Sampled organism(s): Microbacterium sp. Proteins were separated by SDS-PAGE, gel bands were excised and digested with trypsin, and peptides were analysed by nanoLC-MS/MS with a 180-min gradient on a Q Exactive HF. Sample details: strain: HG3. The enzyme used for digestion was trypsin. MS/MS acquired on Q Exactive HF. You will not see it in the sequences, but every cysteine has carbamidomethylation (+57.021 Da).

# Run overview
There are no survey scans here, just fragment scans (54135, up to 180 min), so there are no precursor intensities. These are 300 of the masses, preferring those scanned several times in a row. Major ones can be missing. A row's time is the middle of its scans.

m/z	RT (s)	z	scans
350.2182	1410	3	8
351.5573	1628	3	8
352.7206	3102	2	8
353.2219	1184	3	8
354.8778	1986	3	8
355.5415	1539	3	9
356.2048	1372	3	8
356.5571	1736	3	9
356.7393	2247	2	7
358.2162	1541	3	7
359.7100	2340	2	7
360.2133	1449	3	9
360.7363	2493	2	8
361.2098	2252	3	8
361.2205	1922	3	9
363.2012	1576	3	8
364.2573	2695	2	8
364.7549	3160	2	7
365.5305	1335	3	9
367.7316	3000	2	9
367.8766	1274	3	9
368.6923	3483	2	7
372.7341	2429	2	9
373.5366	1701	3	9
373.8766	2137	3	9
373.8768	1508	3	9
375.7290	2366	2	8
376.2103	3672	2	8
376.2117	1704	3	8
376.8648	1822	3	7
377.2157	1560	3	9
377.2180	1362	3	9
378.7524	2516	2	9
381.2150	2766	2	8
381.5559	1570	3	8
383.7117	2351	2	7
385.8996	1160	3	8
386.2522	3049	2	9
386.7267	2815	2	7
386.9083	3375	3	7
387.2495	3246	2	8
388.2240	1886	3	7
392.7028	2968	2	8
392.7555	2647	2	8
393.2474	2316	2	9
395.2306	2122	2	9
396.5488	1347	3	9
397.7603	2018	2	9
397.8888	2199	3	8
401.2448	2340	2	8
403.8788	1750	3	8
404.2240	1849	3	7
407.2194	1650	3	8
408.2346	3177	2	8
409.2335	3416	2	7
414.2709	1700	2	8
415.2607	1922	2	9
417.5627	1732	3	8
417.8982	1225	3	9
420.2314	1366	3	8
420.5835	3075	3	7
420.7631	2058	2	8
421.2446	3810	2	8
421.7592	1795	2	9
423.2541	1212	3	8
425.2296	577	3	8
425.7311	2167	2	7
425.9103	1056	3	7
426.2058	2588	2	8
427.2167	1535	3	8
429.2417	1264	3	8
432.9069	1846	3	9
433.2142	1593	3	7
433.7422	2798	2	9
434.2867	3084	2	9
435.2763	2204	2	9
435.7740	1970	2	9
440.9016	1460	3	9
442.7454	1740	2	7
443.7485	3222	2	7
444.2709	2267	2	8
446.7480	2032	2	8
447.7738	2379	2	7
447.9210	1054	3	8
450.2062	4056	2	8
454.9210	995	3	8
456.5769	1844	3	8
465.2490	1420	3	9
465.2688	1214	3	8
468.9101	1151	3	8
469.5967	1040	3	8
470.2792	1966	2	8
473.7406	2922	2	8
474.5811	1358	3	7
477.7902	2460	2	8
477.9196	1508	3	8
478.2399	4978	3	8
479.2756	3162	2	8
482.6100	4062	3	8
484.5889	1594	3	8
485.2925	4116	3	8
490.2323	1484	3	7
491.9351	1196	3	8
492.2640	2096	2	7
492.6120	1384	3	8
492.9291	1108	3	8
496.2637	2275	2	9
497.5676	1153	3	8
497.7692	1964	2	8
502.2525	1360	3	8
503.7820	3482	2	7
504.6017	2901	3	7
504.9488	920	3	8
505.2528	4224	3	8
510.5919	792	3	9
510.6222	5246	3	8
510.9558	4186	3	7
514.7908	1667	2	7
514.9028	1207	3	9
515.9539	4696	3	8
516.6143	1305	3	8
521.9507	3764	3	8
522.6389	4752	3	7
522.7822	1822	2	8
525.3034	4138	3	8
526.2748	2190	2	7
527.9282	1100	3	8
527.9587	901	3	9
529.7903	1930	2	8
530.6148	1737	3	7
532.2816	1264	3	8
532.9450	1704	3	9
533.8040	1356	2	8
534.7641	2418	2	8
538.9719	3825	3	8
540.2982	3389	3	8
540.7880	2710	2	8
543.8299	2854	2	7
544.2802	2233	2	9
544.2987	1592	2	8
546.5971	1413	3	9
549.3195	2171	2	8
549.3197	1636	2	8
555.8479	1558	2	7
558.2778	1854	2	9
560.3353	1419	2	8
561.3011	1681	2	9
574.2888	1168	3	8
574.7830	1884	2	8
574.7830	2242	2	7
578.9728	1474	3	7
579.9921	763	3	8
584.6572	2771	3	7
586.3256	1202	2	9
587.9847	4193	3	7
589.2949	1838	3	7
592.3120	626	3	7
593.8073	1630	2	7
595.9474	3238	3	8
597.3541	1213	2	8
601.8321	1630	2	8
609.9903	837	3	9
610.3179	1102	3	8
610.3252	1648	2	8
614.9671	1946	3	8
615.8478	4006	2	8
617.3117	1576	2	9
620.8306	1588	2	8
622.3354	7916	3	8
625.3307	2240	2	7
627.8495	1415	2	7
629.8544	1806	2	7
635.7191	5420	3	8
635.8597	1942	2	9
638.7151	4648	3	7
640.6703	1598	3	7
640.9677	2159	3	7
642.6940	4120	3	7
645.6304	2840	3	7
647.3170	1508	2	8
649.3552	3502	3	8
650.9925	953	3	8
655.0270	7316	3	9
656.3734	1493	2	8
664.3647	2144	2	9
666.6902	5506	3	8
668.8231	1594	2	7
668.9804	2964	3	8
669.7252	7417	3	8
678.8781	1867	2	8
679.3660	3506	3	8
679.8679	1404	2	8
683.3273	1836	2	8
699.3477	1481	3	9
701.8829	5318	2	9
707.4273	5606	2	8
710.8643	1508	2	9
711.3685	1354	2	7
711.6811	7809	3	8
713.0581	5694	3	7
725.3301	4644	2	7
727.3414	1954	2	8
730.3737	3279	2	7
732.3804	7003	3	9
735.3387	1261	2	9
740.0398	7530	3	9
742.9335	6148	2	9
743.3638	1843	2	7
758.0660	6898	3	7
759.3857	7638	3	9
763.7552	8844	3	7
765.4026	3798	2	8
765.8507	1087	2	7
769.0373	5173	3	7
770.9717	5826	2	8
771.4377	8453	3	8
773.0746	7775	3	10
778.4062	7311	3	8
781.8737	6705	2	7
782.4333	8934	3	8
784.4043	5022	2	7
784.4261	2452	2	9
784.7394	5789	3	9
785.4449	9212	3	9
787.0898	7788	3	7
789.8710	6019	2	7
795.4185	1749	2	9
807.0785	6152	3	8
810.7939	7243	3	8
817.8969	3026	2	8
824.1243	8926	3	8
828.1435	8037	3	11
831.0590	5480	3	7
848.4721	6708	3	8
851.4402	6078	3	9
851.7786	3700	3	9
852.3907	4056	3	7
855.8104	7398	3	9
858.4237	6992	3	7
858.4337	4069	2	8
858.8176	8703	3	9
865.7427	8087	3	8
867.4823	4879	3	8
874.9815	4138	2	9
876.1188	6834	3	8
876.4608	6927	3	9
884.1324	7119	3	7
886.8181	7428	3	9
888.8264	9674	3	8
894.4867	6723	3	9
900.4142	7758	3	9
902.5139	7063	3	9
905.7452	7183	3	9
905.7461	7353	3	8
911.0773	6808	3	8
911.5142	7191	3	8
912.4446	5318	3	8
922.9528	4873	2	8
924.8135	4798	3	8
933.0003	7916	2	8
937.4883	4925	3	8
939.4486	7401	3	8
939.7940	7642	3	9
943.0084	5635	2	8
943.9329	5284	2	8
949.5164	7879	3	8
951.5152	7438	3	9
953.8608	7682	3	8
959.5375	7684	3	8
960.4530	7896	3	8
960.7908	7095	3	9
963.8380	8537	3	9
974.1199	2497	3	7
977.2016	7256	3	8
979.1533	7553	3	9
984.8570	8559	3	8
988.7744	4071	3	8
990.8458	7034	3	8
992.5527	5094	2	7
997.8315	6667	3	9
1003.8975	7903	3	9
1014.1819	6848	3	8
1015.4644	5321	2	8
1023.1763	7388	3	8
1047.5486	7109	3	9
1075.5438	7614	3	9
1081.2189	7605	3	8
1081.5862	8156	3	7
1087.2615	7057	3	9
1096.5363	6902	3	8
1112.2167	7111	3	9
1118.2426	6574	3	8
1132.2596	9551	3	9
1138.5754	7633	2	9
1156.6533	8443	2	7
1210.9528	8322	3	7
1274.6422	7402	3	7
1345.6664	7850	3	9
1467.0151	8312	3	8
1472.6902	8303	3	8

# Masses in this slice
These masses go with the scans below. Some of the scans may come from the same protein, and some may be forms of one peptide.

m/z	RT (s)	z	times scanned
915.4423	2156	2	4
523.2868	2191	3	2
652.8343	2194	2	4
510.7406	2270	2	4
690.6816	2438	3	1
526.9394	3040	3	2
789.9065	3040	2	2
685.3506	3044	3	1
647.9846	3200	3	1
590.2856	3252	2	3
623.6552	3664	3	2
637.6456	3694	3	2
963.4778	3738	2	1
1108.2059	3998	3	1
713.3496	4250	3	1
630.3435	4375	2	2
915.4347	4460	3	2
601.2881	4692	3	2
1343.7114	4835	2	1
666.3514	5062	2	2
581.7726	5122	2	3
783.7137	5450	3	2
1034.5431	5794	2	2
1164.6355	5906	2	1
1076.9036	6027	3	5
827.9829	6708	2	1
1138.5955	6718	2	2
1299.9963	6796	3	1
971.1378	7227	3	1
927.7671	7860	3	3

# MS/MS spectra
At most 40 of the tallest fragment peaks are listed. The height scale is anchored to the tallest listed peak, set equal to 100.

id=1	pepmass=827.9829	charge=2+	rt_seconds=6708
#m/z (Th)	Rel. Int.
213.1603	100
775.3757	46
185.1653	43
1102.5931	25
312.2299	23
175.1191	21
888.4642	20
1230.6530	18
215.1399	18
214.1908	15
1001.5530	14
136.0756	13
Explained peaks:
175.1191: y1
775.3757: y6
888.4642: y7
1001.5530: y8
1102.5931: y9
1230.6530: y10
213.1603: b2
312.2299: b3
185.1653: a2
215.1399: internal-TL
Potential peptides:
1. VLVLQTLLWADEVR (confidence 99%)
Source protein: Non-homologous end joining protein Ku (ku, A0A4Y4B3F3, Microbacterium maritypicum)

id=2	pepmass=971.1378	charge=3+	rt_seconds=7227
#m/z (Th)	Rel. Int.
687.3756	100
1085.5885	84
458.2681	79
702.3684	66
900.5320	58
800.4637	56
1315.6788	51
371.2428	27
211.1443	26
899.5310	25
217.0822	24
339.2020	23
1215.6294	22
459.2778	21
Explained peaks:
371.2428: y3
458.2681: y4
687.3756: y6
800.4637: y7
899.5310: y8
1085.5885: y10
1315.6788: y12
211.1443: internal-PI
339.2020: internal-PIQ
Potential peptides:
1. MSYDDIDFSPIQALTEGEVITQSPVR (confidence 90%)

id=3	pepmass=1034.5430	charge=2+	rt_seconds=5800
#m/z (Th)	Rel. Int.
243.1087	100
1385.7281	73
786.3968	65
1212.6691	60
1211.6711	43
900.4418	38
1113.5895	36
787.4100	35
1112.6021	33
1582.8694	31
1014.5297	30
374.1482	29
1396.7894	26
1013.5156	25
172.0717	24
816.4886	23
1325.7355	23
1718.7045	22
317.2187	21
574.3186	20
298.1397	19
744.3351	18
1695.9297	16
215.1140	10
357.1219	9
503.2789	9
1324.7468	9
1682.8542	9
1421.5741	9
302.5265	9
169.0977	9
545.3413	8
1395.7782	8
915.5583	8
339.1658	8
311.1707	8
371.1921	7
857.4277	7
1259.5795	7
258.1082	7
Explained peaks:
317.2187: y3
503.2789: y5
574.3186: y6
786.3968: y8
900.4418: y9
1013.5156: y10
1112.6021: y11
1211.6711: y12
1324.7468: y13
1395.7782: y14
172.0717: b2
243.1087: b3
374.1482: b4
744.3351: b8
857.4277: b9
357.1219: b4-NH3
215.1140: a3
258.1082: internal-GEA
371.1921: internal-LGEA
1212.6691: y12+i
Potential peptides:
1. NGAMLGEAIVVLNPDAADGLK (confidence 99%)
Probable second peptide in the scan: YRGPVEDADDESSPAEPEDEVSAIVSALR, 3+, precursor 1035.15. Ions: y5 545.3413, y8 816.4886, y9 915.5583, y13 1385.7281, b13 1421.5741, y16 1682.8542, b16 1718.7045

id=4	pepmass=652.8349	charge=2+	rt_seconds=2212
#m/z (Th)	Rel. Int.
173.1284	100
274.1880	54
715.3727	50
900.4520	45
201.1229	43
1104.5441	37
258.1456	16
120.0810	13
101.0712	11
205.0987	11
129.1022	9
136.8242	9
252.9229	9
Explained peaks:
274.1880: y2
715.3727: y7
900.4520: y9
1104.5441: y11
201.1229: b2
258.1456: b3
173.1284: a2
205.0987: internal-GF
101.0712: Imm-Q
120.0810: Imm-F
Potential peptides:
1. TVGFGQGPTADVR (confidence 90%)

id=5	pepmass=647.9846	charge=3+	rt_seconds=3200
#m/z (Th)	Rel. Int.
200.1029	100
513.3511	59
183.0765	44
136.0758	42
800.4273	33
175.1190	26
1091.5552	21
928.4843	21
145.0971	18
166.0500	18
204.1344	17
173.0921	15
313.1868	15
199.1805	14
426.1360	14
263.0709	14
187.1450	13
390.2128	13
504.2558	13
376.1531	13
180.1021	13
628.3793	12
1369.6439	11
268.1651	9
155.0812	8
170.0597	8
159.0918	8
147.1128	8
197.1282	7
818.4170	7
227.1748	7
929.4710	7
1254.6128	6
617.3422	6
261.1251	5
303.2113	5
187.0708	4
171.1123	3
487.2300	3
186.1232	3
Explained peaks:
175.1190: y1
303.2113: y2
513.3511: y4
628.3793: y5
800.4273: y7
928.4843: y8
1091.5552: y9
1254.6128: y10
1369.6439: y11
200.1029: b2
313.1868: b3
183.0765: b2-NH3
199.1805: internal-II-CO
227.1748: internal-II
261.1251: internal-IM[Oxidation]
263.0709: internal-M[Oxidation]D
376.1531: internal-IM[Oxidation]D
426.1360: internal-M[Oxidation]DY
136.0758: Imm-Y
Potential peptides:
1. AQIIM[Oxidation]DYYQGDDPLKR (confidence 99%)
Source protein: Class 1b ribonucleoside-diphosphate reductase subunit beta (nrdF, A0ACD4B3N1, Microbacterium maritypicum)

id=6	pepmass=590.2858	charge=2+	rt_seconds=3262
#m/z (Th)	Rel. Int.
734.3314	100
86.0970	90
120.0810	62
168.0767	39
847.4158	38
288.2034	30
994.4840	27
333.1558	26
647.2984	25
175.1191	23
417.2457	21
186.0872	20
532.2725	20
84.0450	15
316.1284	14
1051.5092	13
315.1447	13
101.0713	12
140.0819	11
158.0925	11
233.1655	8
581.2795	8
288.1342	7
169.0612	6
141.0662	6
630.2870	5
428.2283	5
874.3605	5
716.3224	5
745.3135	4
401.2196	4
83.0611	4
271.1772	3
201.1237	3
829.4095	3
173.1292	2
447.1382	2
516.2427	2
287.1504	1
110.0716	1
Explained peaks:
175.1191: y1
288.2034: y2
417.2457: y3
532.2725: y4
647.2984: y5
734.3314: y6
847.4158: y7
994.4840: y8
1051.5092: y9
186.0872: b2
333.1558: b3
271.1772: y2-NH3
716.3224: y6-H2O
829.4095: y7-H2O
168.0767: b2-H2O
169.0612: b2-NH3
315.1447: b3-H2O
316.1284: b3-NH3
428.2283: b4-H2O
516.2427: b5-NH3
630.2870: b6-H2O
745.3135: b7-H2O
874.3605: b8-H2O
101.0713: a1
158.0925: a2
581.2795: prec-H2O^2
173.1292: internal-LS-CO
201.1237: internal-LS
447.1382: internal-SDDE
84.0450: Imm-E-H2O
86.0970: Imm-L/I
120.0810: Imm-F
Potential peptides:
1. QGFLSDDELR (confidence 99%)

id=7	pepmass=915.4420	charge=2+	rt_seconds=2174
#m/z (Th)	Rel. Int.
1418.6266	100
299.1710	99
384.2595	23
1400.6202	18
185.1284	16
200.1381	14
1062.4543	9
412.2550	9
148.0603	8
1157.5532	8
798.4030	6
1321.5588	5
Explained peaks:
148.0603: y1
1062.4543: y10
1418.6266: y14
185.1284: b2
299.1710: b3
412.2550: b4
1400.6202: y14-H2O
384.2595: a4
Potential peptides:
1. LANLPGTTPKTDTEEGGE (confidence 90%)

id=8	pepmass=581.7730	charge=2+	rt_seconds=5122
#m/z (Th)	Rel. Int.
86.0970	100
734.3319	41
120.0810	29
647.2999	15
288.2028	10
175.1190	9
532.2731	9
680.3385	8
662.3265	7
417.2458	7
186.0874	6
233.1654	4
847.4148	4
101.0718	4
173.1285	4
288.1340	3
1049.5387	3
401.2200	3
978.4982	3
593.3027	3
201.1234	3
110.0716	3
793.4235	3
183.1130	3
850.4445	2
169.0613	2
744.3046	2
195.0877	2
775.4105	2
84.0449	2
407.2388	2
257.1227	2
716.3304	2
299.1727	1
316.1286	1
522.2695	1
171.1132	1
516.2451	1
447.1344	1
Compared with scan 6, the neutral mass is about 17.03 Da lighter. Shared peaks include that scan's y1, y2, y3, y4, y5, y6 and y7. Shifted by that mass: that scan's b2 to 169.0613, b3 to 316.1286.
Explained peaks:
175.1190: y1
288.2028: y2
417.2458: y3
532.2731: y4
647.2999: y5
734.3319: y6
847.4148: y7
169.0613: b2
316.1286: b3
516.2451: b5
84.0449: a1
288.1340: a3
173.1285: internal-LS-CO
183.1130: internal-LS-H2O
201.1234: internal-LS
447.1344: internal-SDDE
86.0970: Imm-L/I
101.0718: Imm-Q
120.0810: Imm-F
Potential peptides:
1. [Gln->pyro-Glu]-QGFLSDDELR (confidence 99%)

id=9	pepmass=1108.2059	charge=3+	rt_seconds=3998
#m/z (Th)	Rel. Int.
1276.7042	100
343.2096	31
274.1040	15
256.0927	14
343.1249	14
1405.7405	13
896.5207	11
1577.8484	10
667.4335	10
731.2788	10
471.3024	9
Explained peaks:
343.2096: y3
471.3024: y4
667.4335: y6
896.5207: y9
1276.7042: y13
1405.7405: y14
1577.8484: y16
274.1040: b3
256.0927: b3-H2O
343.1249: b4-H2O
731.2788: b8-H2O
Potential peptides:
1. DASSSEATPIADAVTAEETAEPAPDASAPVKPAR (confidence 60%)

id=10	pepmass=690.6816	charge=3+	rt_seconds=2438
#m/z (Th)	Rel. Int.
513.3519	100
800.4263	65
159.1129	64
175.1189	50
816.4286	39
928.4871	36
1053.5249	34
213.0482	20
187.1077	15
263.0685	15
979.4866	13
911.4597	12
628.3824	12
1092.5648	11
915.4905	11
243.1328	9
Against scan 5, the neutral mass is about 128.09 Da heavier. Recurring here: that scan's y1, y4, y5, y7 and y8.
Explained peaks:
175.1189: y1
513.3519: y4
628.3824: y5
800.4263: y7
928.4871: y8
816.4286: b7
979.4866: b8
911.4597: y8-NH3
915.4905: b8-CH4SO
263.0685: internal-M[Oxidation]D
Potential peptides:
1. KAQIIM[Oxidation]DYYQGDDPLKR (confidence 90%)
Source protein: Class 1b ribonucleoside-diphosphate reductase subunit beta (nrdF, A0ACD4B3N1, Microbacterium maritypicum)

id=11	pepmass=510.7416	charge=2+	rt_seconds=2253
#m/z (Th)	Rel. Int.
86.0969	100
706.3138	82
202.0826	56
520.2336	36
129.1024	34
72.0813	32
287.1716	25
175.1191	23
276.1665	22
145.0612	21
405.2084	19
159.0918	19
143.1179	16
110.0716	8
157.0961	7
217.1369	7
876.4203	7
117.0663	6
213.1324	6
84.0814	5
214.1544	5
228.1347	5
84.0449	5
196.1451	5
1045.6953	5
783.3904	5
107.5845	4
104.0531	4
Explained peaks:
175.1191: y1
276.1665: y2
405.2084: y3
520.2336: y4
706.3138: y5
876.4203: y7
145.0612: b2
202.0826: b3
117.0663: a2
228.1347: internal-GGL
84.0449: Imm-E-H2O
86.0969: Imm-L/I
159.0918: Imm-W
Potential peptides:
1. SGGLWDETR (confidence 99%)

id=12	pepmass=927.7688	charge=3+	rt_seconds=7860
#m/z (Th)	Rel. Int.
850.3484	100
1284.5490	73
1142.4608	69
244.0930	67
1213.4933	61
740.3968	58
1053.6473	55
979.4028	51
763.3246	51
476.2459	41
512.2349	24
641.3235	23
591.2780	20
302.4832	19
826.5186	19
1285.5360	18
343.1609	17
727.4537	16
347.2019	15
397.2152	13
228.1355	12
Explained peaks:
347.2019: y3
476.2459: y4
591.2780: y5
763.3246: y7
850.3484: y8
979.4028: y9
1142.4608: y10
1213.4933: y11
1284.5490: y12
244.0930: b2
343.1609: b3
641.3235: b6
740.3968: b7
228.1355: internal-QV
512.2349: internal-PAVED
Potential peptides:
1. DQVGQLVPAVEDFVAAYESGDDETAR (confidence 99%)
Source protein: EfeM/EfeO family lipoprotein (NMQ05_10435, A0ACD4B1M9, Microbacterium maritypicum)

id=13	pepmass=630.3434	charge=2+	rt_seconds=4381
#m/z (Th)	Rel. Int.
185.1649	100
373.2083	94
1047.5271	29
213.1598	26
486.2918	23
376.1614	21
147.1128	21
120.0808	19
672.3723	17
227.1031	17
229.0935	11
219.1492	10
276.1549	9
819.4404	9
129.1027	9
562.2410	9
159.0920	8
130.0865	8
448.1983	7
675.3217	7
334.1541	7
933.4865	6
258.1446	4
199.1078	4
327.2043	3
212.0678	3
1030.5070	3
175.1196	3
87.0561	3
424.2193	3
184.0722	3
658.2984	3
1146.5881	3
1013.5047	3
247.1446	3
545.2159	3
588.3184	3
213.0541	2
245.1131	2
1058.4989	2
Explained peaks:
147.1128: y1
276.1549: y2
373.2083: y3
486.2918: y4
672.3723: y5
819.4404: y6
933.4865: y7
1047.5271: y8
1146.5881: y9
213.1598: b2
327.2043: b3
588.3184: b5
129.1027: y1-H2O
130.0865: y1-NH3
258.1446: y2-H2O
1030.5070: y8-NH3
424.2193: b4-NH3
185.1649: a2
199.1078: internal-PE-CO
227.1031: internal-PE
229.0935: internal-NN
334.1541: internal-FW
376.1614: internal-NNF
448.1983: internal-NFW
562.2410: internal-NNFW
87.0561: Imm-N
120.0808: Imm-F
159.0920: Imm-W
Potential peptides:
1. LVNNFWLPEK (confidence 99%)
Source protein: Class 1b ribonucleoside-diphosphate reductase subunit beta (nrdF, A0ACD4B3N1, Microbacterium maritypicum)

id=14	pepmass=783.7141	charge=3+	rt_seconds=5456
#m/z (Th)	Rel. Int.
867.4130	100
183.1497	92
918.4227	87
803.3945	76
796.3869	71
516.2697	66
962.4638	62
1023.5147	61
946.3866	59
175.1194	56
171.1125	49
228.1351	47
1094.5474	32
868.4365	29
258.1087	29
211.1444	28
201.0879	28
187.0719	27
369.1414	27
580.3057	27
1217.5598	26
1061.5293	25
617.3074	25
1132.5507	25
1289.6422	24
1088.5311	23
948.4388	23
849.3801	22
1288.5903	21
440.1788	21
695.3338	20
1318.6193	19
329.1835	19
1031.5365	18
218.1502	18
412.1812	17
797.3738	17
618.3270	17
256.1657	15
Explained peaks:
175.1194: y1
516.2697: y4
617.3074: y5
803.3945: y6
918.4227: y7
1088.5311: y9
1217.5598: y10
1288.5903: y11
962.4638: b8
1061.5293: b9
1132.5507: b10
1318.6193: b12
258.1087: internal-AEG
Potential peptides:
1. IDYREVDAVAEGLDWTGFHR (confidence 99%)
Source protein: EfeM/EfeO family lipoprotein (NMQ05_10435, A0ACD4B1M9, Microbacterium maritypicum)
Probable second peptide in the scan: EAEGAVMEEPIVAGVATDFSQAK, 3+, precursor 783.71. Ions: b2 201.0879, y2 218.1502, y5 580.3057, y6 695.3338, y7 796.3869, b9 946.3866, y10 1023.5147, y11 1094.5474

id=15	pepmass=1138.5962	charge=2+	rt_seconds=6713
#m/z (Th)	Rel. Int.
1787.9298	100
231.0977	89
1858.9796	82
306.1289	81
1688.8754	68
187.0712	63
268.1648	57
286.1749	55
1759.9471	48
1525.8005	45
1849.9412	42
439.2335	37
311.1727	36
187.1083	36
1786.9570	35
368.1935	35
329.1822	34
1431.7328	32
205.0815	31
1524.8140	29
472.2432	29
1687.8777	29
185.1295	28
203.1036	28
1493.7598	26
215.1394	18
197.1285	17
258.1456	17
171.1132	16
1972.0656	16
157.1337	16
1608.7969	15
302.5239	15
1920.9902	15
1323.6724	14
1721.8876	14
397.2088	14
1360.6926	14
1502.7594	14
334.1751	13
Explained peaks:
205.0815: y2
306.1289: y3
187.1083: b2
286.1749: b3
1524.8140: b16
1687.8777: b17
1786.9570: b18
187.0712: y2-H2O
472.2432: y5-H2O
268.1648: b3-H2O
258.1456: internal-SVA
329.1822: internal-SVAA
334.1751: internal-AYV
Potential peptides:
1. VSVAAGALDGLLDRDAYVALTEG (confidence 90%)

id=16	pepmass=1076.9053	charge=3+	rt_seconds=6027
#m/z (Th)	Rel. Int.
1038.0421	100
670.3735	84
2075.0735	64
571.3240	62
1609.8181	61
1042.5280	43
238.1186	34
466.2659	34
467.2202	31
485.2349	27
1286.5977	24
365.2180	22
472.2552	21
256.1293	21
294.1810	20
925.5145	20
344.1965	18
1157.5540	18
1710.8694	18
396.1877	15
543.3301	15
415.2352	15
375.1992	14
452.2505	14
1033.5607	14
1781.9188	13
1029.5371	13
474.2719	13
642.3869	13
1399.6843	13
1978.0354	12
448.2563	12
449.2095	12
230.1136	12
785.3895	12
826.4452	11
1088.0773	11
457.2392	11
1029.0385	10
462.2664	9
Explained peaks:
462.2664: y4
785.3895: y7
1042.5280: y10
1157.5540: y11
1286.5977: y12
1399.6843: y13
1609.8181: y15
1710.8694: y16
1781.9188: y17
1978.0354: y19
2075.0735: y20
1038.0421: y20^2
230.1136: b3
485.2349: b6
1029.0385: y20-H2O^2
1029.5371: y20-NH3^2
396.1877: b5-H2O
467.2202: b6-H2O
457.2392: a6
238.1186: internal-APS-H2O
256.1293: internal-APS
294.1810: internal-VPP
344.1965: internal-PVF
365.2180: internal-PPVA
415.2352: internal-APVF
452.2505: internal-PSAPV
466.2659: internal-PPVAT
472.2552: internal-PVFAG
571.3240: internal-PVFAGV
Potential peptides:
1. SAAPSAPVFAGVVPPVATPLLEDGSIDHASLSR (confidence 90%)

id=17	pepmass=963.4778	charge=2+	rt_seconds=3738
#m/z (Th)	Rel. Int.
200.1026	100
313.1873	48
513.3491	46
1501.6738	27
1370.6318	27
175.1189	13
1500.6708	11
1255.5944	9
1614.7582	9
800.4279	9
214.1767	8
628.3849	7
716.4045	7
Against scan 5, the neutral mass is about 15.99 Da lighter. Recurring here: that scan's b2, b3, y1, y4, y5 and y7.
Explained peaks:
175.1189: y1
513.3491: y4
628.3849: y5
800.4279: y7
1500.6708: y12
200.1026: b2
313.1873: b3
Potential peptides:
1. AQIIMDYYQGDDPLKR (confidence 90%)
Source protein: Class 1b ribonucleoside-diphosphate reductase subunit beta (nrdF, A0ACD4B3N1, Microbacterium maritypicum)

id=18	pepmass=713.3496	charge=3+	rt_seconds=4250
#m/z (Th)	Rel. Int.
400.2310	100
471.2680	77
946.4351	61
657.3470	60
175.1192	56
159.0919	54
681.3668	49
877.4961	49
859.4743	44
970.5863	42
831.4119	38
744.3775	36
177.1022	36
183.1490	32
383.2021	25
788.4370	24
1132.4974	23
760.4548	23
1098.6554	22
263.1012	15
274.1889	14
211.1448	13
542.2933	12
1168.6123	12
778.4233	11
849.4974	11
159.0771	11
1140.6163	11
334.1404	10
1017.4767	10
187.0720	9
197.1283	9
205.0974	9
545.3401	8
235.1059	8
Explained peaks:
175.1192: y1
400.2310: y3
471.2680: y4
657.3470: y5
744.3775: y6
831.4119: y7
946.4351: y8
1017.4767: y9
1132.4974: y10
205.0974: b2
545.3401: b5
788.4370: b7
859.4743: b8
383.2021: y3-NH3
177.1022: a2
159.0771: internal-DA-CO
187.0720: internal-DA
235.1059: internal-FD-CO
263.1012: internal-FD
334.1404: internal-AFD
159.0919: Imm-W
Potential peptides:
1. GFIKVDQAFDADSSWAPQR (confidence 99%)
Probable second peptide in the scan: RPVVNDPVYGAPIVTSLVNK, 3+, precursor 713.40. Ions: b6 681.3668, y7 760.4548, b7 778.4233, b8 877.4961, y11 1098.6554, b11 1168.6123

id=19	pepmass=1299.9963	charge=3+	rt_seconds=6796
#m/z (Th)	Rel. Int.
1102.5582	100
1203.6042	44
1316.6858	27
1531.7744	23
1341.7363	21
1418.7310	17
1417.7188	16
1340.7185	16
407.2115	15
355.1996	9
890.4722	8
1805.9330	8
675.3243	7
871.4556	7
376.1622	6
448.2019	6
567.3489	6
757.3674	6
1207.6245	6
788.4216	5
Explained peaks:
407.2115: y3
890.4722: y7
1102.5582: y9
1203.6042: y10
1316.6858: y11
1417.7188: y12
1531.7744: y13
1340.7185: b11
757.3674: b6-NH3
355.1996: internal-PEK
376.1622: internal-NNF
1418.7310: y12+i
Potential peptides:
1. LVNNFWLPEKVPLSNDVQSWNTLTPDEQLLTMR (confidence 90%)
Source protein: Class 1b ribonucleoside-diphosphate reductase subunit beta (nrdF, A0ACD4B3N1, Microbacterium maritypicum)

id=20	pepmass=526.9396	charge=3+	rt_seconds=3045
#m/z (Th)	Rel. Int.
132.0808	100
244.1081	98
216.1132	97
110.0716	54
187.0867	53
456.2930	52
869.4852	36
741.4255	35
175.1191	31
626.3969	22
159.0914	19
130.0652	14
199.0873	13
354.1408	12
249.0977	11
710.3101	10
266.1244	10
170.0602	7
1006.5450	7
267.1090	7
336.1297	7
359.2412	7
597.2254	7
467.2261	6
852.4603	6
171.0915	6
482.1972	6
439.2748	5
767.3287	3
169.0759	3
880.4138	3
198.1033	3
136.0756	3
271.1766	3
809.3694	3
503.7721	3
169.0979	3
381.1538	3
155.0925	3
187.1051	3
Explained peaks:
175.1191: y1
359.2412: y3
456.2930: y4
626.3969: y6
741.4255: y7
869.4852: y8
1006.5450: y9
503.7721: y9^2
244.1081: b2
271.1766: y2-NH3
852.4603: y8-NH3
216.1132: a2
169.0979: internal-AP
249.0977: internal-EH-H2O
266.1244: internal-HQ
267.1090: internal-EH
336.1297: internal-SEH-H2O
354.1408: internal-SEH
381.1538: internal-HQD
467.2261: internal-LSEH
482.1972: internal-SEHQ
110.0716: Imm-H
159.0914: Imm-W
Potential peptides:
1. GWLSEHQDVAPALR (confidence 98%)

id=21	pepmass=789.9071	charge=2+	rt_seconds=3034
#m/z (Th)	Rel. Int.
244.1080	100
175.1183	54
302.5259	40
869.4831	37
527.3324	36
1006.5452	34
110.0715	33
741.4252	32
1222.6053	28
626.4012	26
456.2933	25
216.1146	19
The same neutral mass as scan 20, in a different charge state and at about the same time. The peaks in common include that scan's b2, y1, y4, y6, y7, y8 and y9.
Explained peaks:
175.1183: y1
456.2933: y4
527.3324: y5
626.4012: y6
741.4252: y7
869.4831: y8
1006.5452: y9
1222.6053: y11
244.1080: b2
216.1146: a2
110.0715: Imm-H
Potential peptides:
1. GWLSEHQDVAPALR (confidence 99%)

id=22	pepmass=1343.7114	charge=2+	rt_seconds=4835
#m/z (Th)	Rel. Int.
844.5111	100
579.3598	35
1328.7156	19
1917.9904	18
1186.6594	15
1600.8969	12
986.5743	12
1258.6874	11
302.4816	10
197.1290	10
Explained peaks:
579.3598: y5
844.5111: y8
986.5743: y10
1186.6594: y12
1328.7156: y14
197.1290: b2-H2O
Potential peptides:
1. LTGSTPVITSEEAAAAAEAAPPAPPLPR at M+1 (confidence 55%)

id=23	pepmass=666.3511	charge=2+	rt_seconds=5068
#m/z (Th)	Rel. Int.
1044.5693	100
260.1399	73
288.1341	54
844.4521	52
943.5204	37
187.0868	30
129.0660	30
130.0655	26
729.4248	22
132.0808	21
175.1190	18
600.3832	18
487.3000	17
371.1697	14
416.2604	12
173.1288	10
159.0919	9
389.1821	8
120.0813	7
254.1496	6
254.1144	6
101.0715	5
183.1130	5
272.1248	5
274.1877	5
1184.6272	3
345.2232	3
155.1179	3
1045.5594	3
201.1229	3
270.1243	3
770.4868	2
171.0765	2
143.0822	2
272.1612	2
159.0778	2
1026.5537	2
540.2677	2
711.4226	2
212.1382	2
Explained peaks:
175.1190: y1
274.1877: y2
345.2232: y3
416.2604: y4
487.3000: y5
600.3832: y6
729.4248: y7
844.4521: y8
943.5204: y9
1044.5693: y10
288.1341: b2
389.1821: b3
1026.5537: y10-H2O
270.1243: b2-H2O
371.1697: b3-H2O
260.1399: a2
143.0822: internal-AA
173.1288: internal-TV-CO
183.1130: internal-TV-H2O
201.1229: internal-TV
159.0919: Imm-W
Potential peptides:
1. TWTVDELAAAVR (confidence 99%)

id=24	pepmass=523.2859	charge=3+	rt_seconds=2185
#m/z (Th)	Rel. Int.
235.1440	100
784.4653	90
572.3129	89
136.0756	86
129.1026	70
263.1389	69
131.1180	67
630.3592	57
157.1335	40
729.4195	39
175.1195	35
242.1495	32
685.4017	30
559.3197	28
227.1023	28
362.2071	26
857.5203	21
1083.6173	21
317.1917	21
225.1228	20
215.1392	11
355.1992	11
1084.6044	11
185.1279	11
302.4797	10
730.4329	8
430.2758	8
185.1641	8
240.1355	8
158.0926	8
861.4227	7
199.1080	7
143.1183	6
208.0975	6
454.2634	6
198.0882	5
Explained peaks:
175.1195: y1
317.1917: y3
430.2758: y4
559.3197: y5
630.3592: y6
729.4195: y7
857.5203: y8
1083.6173: y10
242.1495: b2
158.0926: y1-NH3
225.1228: b2-NH3
355.1992: internal-PEK
454.2634: internal-PEKV
Potential peptides:
1. LQQDPEKVAELAAR (confidence 99%)
Probable second peptide in the scan: YVVLPQATR, 2+, precursor 523.80. Ions: b2 263.1389, b3 362.2071, y5 572.3129, y6 685.4017, y7 784.4653

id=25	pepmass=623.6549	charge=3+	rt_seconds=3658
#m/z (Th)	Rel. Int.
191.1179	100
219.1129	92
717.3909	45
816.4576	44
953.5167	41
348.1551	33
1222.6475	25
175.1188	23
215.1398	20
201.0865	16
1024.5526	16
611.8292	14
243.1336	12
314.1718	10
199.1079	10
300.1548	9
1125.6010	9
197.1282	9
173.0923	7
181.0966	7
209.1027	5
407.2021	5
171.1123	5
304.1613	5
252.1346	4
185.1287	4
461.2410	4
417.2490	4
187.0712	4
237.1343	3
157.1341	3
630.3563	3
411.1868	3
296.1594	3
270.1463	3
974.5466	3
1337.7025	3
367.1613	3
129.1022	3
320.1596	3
Explained peaks:
175.1188: y1
304.1613: y2
417.2490: y3
630.3563: y5
717.3909: y6
816.4576: y7
953.5167: y8
1024.5526: y9
1125.6010: y10
1222.6475: y11
611.8292: y11^2
219.1129: b2
348.1551: b3
461.2410: b4
191.1179: a2
320.1596: a3
157.1341: internal-LA-CO
171.1123: internal-PT-CO
173.0923: internal-TA
181.0966: internal-PT-H2O
185.1287: internal-LA
187.0712: internal-AD
199.1079: internal-PT
201.0865: internal-AE
209.1027: internal-AH
215.1398: internal-EL-CO
237.1343: internal-HV
243.1336: internal-EL
252.1346: internal-PTA-H2O
270.1463: internal-PTA
296.1594: internal-AEL-H2O
300.1548: internal-LAD
314.1718: internal-AEL
407.2021: internal-PTAH
Potential peptides:
1. FAELADPTAHVSNVLER (confidence 99%)

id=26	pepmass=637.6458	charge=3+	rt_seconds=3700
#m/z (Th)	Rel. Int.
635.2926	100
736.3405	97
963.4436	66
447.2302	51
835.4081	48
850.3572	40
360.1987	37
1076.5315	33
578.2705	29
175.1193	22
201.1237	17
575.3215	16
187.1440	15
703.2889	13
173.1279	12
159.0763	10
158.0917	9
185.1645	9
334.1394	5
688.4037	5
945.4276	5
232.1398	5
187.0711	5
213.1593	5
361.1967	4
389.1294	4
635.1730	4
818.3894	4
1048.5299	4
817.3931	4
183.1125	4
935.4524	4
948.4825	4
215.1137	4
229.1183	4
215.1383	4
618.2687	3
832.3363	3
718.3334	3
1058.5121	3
Explained peaks:
175.1193: y1
232.1398: y2
360.1987: y4
447.2302: y5
578.2705: y6
635.2926: y7
736.3405: y8
835.4081: y9
389.1294: b4
703.2889: b7
850.3572: b8
963.4436: b9
1076.5315: b10
158.0917: y1-NH3
215.1137: y2-NH3
618.2687: y7-NH3
718.3334: y8-H2O
817.3931: y9-H2O
818.3894: y9-NH3
945.4276: b9-H2O
1058.5121: b10-H2O
935.4524: a9
1048.5299: a10
159.0763: internal-TG
173.1279: internal-VT-CO
183.1125: internal-VT-H2O
185.1645: internal-IV-CO
187.0711: internal-GE
201.1237: internal-VT
213.1593: internal-IV
334.1394: internal-GEF
Potential peptides:
1. SDGEKGEFLIVTGMSGAGR (confidence 99%)

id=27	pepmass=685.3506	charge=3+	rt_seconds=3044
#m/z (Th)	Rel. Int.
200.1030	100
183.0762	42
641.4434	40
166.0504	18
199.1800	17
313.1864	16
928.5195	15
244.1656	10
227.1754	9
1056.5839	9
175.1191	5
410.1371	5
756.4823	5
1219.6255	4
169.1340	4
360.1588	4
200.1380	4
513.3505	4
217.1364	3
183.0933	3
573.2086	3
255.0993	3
Compared with scan 17, the neutral mass is about 128.09 Da heavier. The peaks in common include that scan's b2 and b3. Moved by the same mass: scan 17's y4 to 641.4434 (y5 here), y7 to 928.5195 (y8 here).
Explained peaks:
641.4434: y5
928.5195: y8
1056.5839: y9
1219.6255: y10
200.1030: b2
313.1864: b3
183.0762: b2-NH3
199.1800: internal-II-CO
227.1754: internal-II
360.1588: internal-IMD
410.1371: internal-MDY
Potential peptides:
1. AQIIMDYYQGDDPLKRK (confidence 90%)
Source protein: Class 1b ribonucleoside-diphosphate reductase subunit beta (nrdF, A0ACD4B3N1, Microbacterium maritypicum)

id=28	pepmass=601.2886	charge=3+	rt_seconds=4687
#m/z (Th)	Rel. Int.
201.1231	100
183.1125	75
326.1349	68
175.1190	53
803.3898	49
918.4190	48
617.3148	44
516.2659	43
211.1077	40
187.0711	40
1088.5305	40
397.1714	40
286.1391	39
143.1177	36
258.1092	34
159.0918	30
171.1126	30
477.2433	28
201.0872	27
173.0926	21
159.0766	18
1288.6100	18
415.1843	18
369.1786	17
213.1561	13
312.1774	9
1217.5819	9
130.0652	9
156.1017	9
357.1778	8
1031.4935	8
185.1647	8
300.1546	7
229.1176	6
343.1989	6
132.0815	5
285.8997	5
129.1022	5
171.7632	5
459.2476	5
Compared with scan 14, this peptide measures about 547.28 Da lighter. Recurring here: scan 14's y1, y4, y5, y6, y7, y9, y10 and y11. Moved by the same mass: that scan's b8 to 415.1843 (b4 here).
Explained peaks:
175.1190: y1
312.1774: y2
459.2476: y3
516.2659: y4
617.3148: y5
803.3898: y6
918.4190: y7
1031.4935: y8
1088.5305: y9
1217.5819: y10
1288.6100: y11
229.1176: b2
415.1843: b4
300.1546: y5-H2O^2
211.1077: b2-H2O
326.1349: b3-H2O
397.1714: b4-H2O
201.1231: a2
143.1177: internal-AV-CO
159.0766: internal-TG
171.1126: internal-AV
173.0926: internal-AE-CO
187.0711: internal-DA
201.0872: internal-AE
258.1092: internal-AEG
286.1391: internal-VDA
357.1778: internal-DAVA
159.0918: Imm-W
Potential peptides:
1. EVDAVAEGLDWTGFHR (confidence 99%)
Source protein: EfeM/EfeO family lipoprotein (NMQ05_10435, A0ACD4B1M9, Microbacterium maritypicum)

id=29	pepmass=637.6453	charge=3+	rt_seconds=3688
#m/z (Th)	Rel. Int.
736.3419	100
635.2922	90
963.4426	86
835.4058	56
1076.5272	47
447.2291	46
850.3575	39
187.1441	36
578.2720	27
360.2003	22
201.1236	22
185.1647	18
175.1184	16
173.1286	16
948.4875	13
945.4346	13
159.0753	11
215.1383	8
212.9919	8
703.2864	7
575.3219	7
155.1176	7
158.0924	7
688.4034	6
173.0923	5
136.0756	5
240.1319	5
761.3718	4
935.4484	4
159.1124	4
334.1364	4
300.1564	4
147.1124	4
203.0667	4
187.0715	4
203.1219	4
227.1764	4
The same precursor as scan 26 and at about the same time. Shared peaks include scan 26's b10, y1, y4, y5, y6, y7, y8 and y9.
Explained peaks:
175.1184: y1
360.2003: y4
447.2291: y5
578.2720: y6
635.2922: y7
736.3419: y8
835.4058: y9
948.4875: y10
203.0667: b2
703.2864: b7
850.3575: b8
963.4426: b9
1076.5272: b10
158.0924: y1-NH3
945.4346: b9-H2O
935.4484: a9
159.0753: internal-TG
173.1286: internal-VT-CO
187.0715: internal-GE
201.1236: internal-VT
227.1764: internal-LI
Potential peptides:
1. SDGEKGEFLIVTGMSGAGR (confidence 99%)

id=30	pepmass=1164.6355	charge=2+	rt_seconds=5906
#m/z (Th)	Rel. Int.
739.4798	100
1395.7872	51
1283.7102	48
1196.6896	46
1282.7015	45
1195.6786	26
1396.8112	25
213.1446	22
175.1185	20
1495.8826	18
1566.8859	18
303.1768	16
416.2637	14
Explained peaks:
175.1185: y1
303.1768: y2
416.2637: y3
739.4798: y6
1195.6786: y11
1282.7015: y12
1395.7872: y13
1283.7102: y12+i
Potential peptides:
1. VTATGTTMAVLSGGNIDPLLLQR (confidence 90%)

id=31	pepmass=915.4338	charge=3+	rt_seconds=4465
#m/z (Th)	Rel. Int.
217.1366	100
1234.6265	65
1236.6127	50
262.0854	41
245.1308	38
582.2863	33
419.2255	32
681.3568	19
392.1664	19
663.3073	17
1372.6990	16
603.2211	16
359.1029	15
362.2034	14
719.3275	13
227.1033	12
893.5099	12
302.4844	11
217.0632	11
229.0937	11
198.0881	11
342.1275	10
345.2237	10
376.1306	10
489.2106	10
Explained peaks:
362.2034: y4
419.2255: y5
582.2863: y6
681.3568: y7
893.5099: y9
1234.6265: y12
245.1308: b2
392.1664: b3
603.2211: b5-NH3
217.1366: a2
227.1033: internal-PE
229.0937: internal-NN
262.0854: internal-M[Oxidation]N
342.1275: internal-DPE
376.1306: internal-M[Oxidation]NN
489.2106: internal-LM[Oxidation]NN
663.3073: internal-PEVAEH
Potential peptides:
1. MLM[Oxidation]NNLDPEVAEHPEDLVVYGGTGK (confidence 90%)
Source protein: Urocanate hydratase (hutU, A0AAJ6ANV2, Microbacterium maritypicum)

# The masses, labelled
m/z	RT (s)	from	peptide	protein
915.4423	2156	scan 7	LANLPGTTPKTDTEEGGE	-
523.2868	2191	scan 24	LQQDPEKVAELAAR	-
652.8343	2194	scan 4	TVGFGQGPTADVR	-
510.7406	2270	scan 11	SGGLWDETR	-
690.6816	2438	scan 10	KAQIIM[Oxidation]DYYQGDDPLKR	nrdF
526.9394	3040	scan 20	GWLSEHQDVAPALR	-
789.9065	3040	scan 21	GWLSEHQDVAPALR	-
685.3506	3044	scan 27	AQIIMDYYQGDDPLKRK	nrdF
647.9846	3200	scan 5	AQIIM[Oxidation]DYYQGDDPLKR	nrdF
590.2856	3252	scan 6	QGFLSDDELR	-
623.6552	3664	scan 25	FAELADPTAHVSNVLER	-
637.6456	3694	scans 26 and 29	SDGEKGEFLIVTGMSGAGR	-
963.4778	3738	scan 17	AQIIMDYYQGDDPLKR	nrdF
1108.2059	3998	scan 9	DASSSEATPIADAVTAEETAEPAPDASAPVKPAR (uncertain)	-
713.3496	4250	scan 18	GFIKVDQAFDADSSWAPQR	-
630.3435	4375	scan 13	LVNNFWLPEK	nrdF
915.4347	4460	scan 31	MLM[Oxidation]NNLDPEVAEHPEDLVVYGGTGK	hutU
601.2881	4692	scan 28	EVDAVAEGLDWTGFHR	EfeM/EfeO family lipoprotein (A0ACD4B1M9)
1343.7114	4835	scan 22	LTGSTPVITSEEAAAAAEAAPPAPPLPR at M+1 (uncertain)	-
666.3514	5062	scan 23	TWTVDELAAAVR	-
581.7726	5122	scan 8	[Gln->pyro-Glu]-QGFLSDDELR	-
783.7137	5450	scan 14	IDYREVDAVAEGLDWTGFHR	EfeM/EfeO family lipoprotein (A0ACD4B1M9)
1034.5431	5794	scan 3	NGAMLGEAIVVLNPDAADGLK	-
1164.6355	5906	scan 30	VTATGTTMAVLSGGNIDPLLLQR	-
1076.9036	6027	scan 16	SAAPSAPVFAGVVPPVATPLLEDGSIDHASLSR	-
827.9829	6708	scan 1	VLVLQTLLWADEVR	Non-homologous end joining protein Ku (A0A4Y4B3F3)
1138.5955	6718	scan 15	VSVAAGALDGLLDRDAYVALTEG	-
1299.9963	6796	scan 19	LVNNFWLPEKVPLSNDVQSWNTLTPDEQLLTMR	nrdF
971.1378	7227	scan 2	MSYDDIDFSPIQALTEGEVITQSPVR	-
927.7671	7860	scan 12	DQVGQLVPAVEDFVAAYESGDDETAR	EfeM/EfeO family lipoprotein (A0ACD4B1M9)

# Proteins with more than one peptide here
- Scans 5, 10, 13, 17, 19 and 27: 5 peptides of Class 1b ribonucleoside-diphosphate reductase subunit beta (nrdF, A0ACD4B3N1, Microbacterium maritypicum). These scans cover residues 32-64 and 140-157 of its 325 residues.
- Scans 12, 14 and 28: 3 peptides of EfeM/EfeO family lipoprotein (NMQ05_10435, A0ACD4B1M9, Microbacterium maritypicum). These scans cover residues 153-178 and 205-224 of its 410 residues.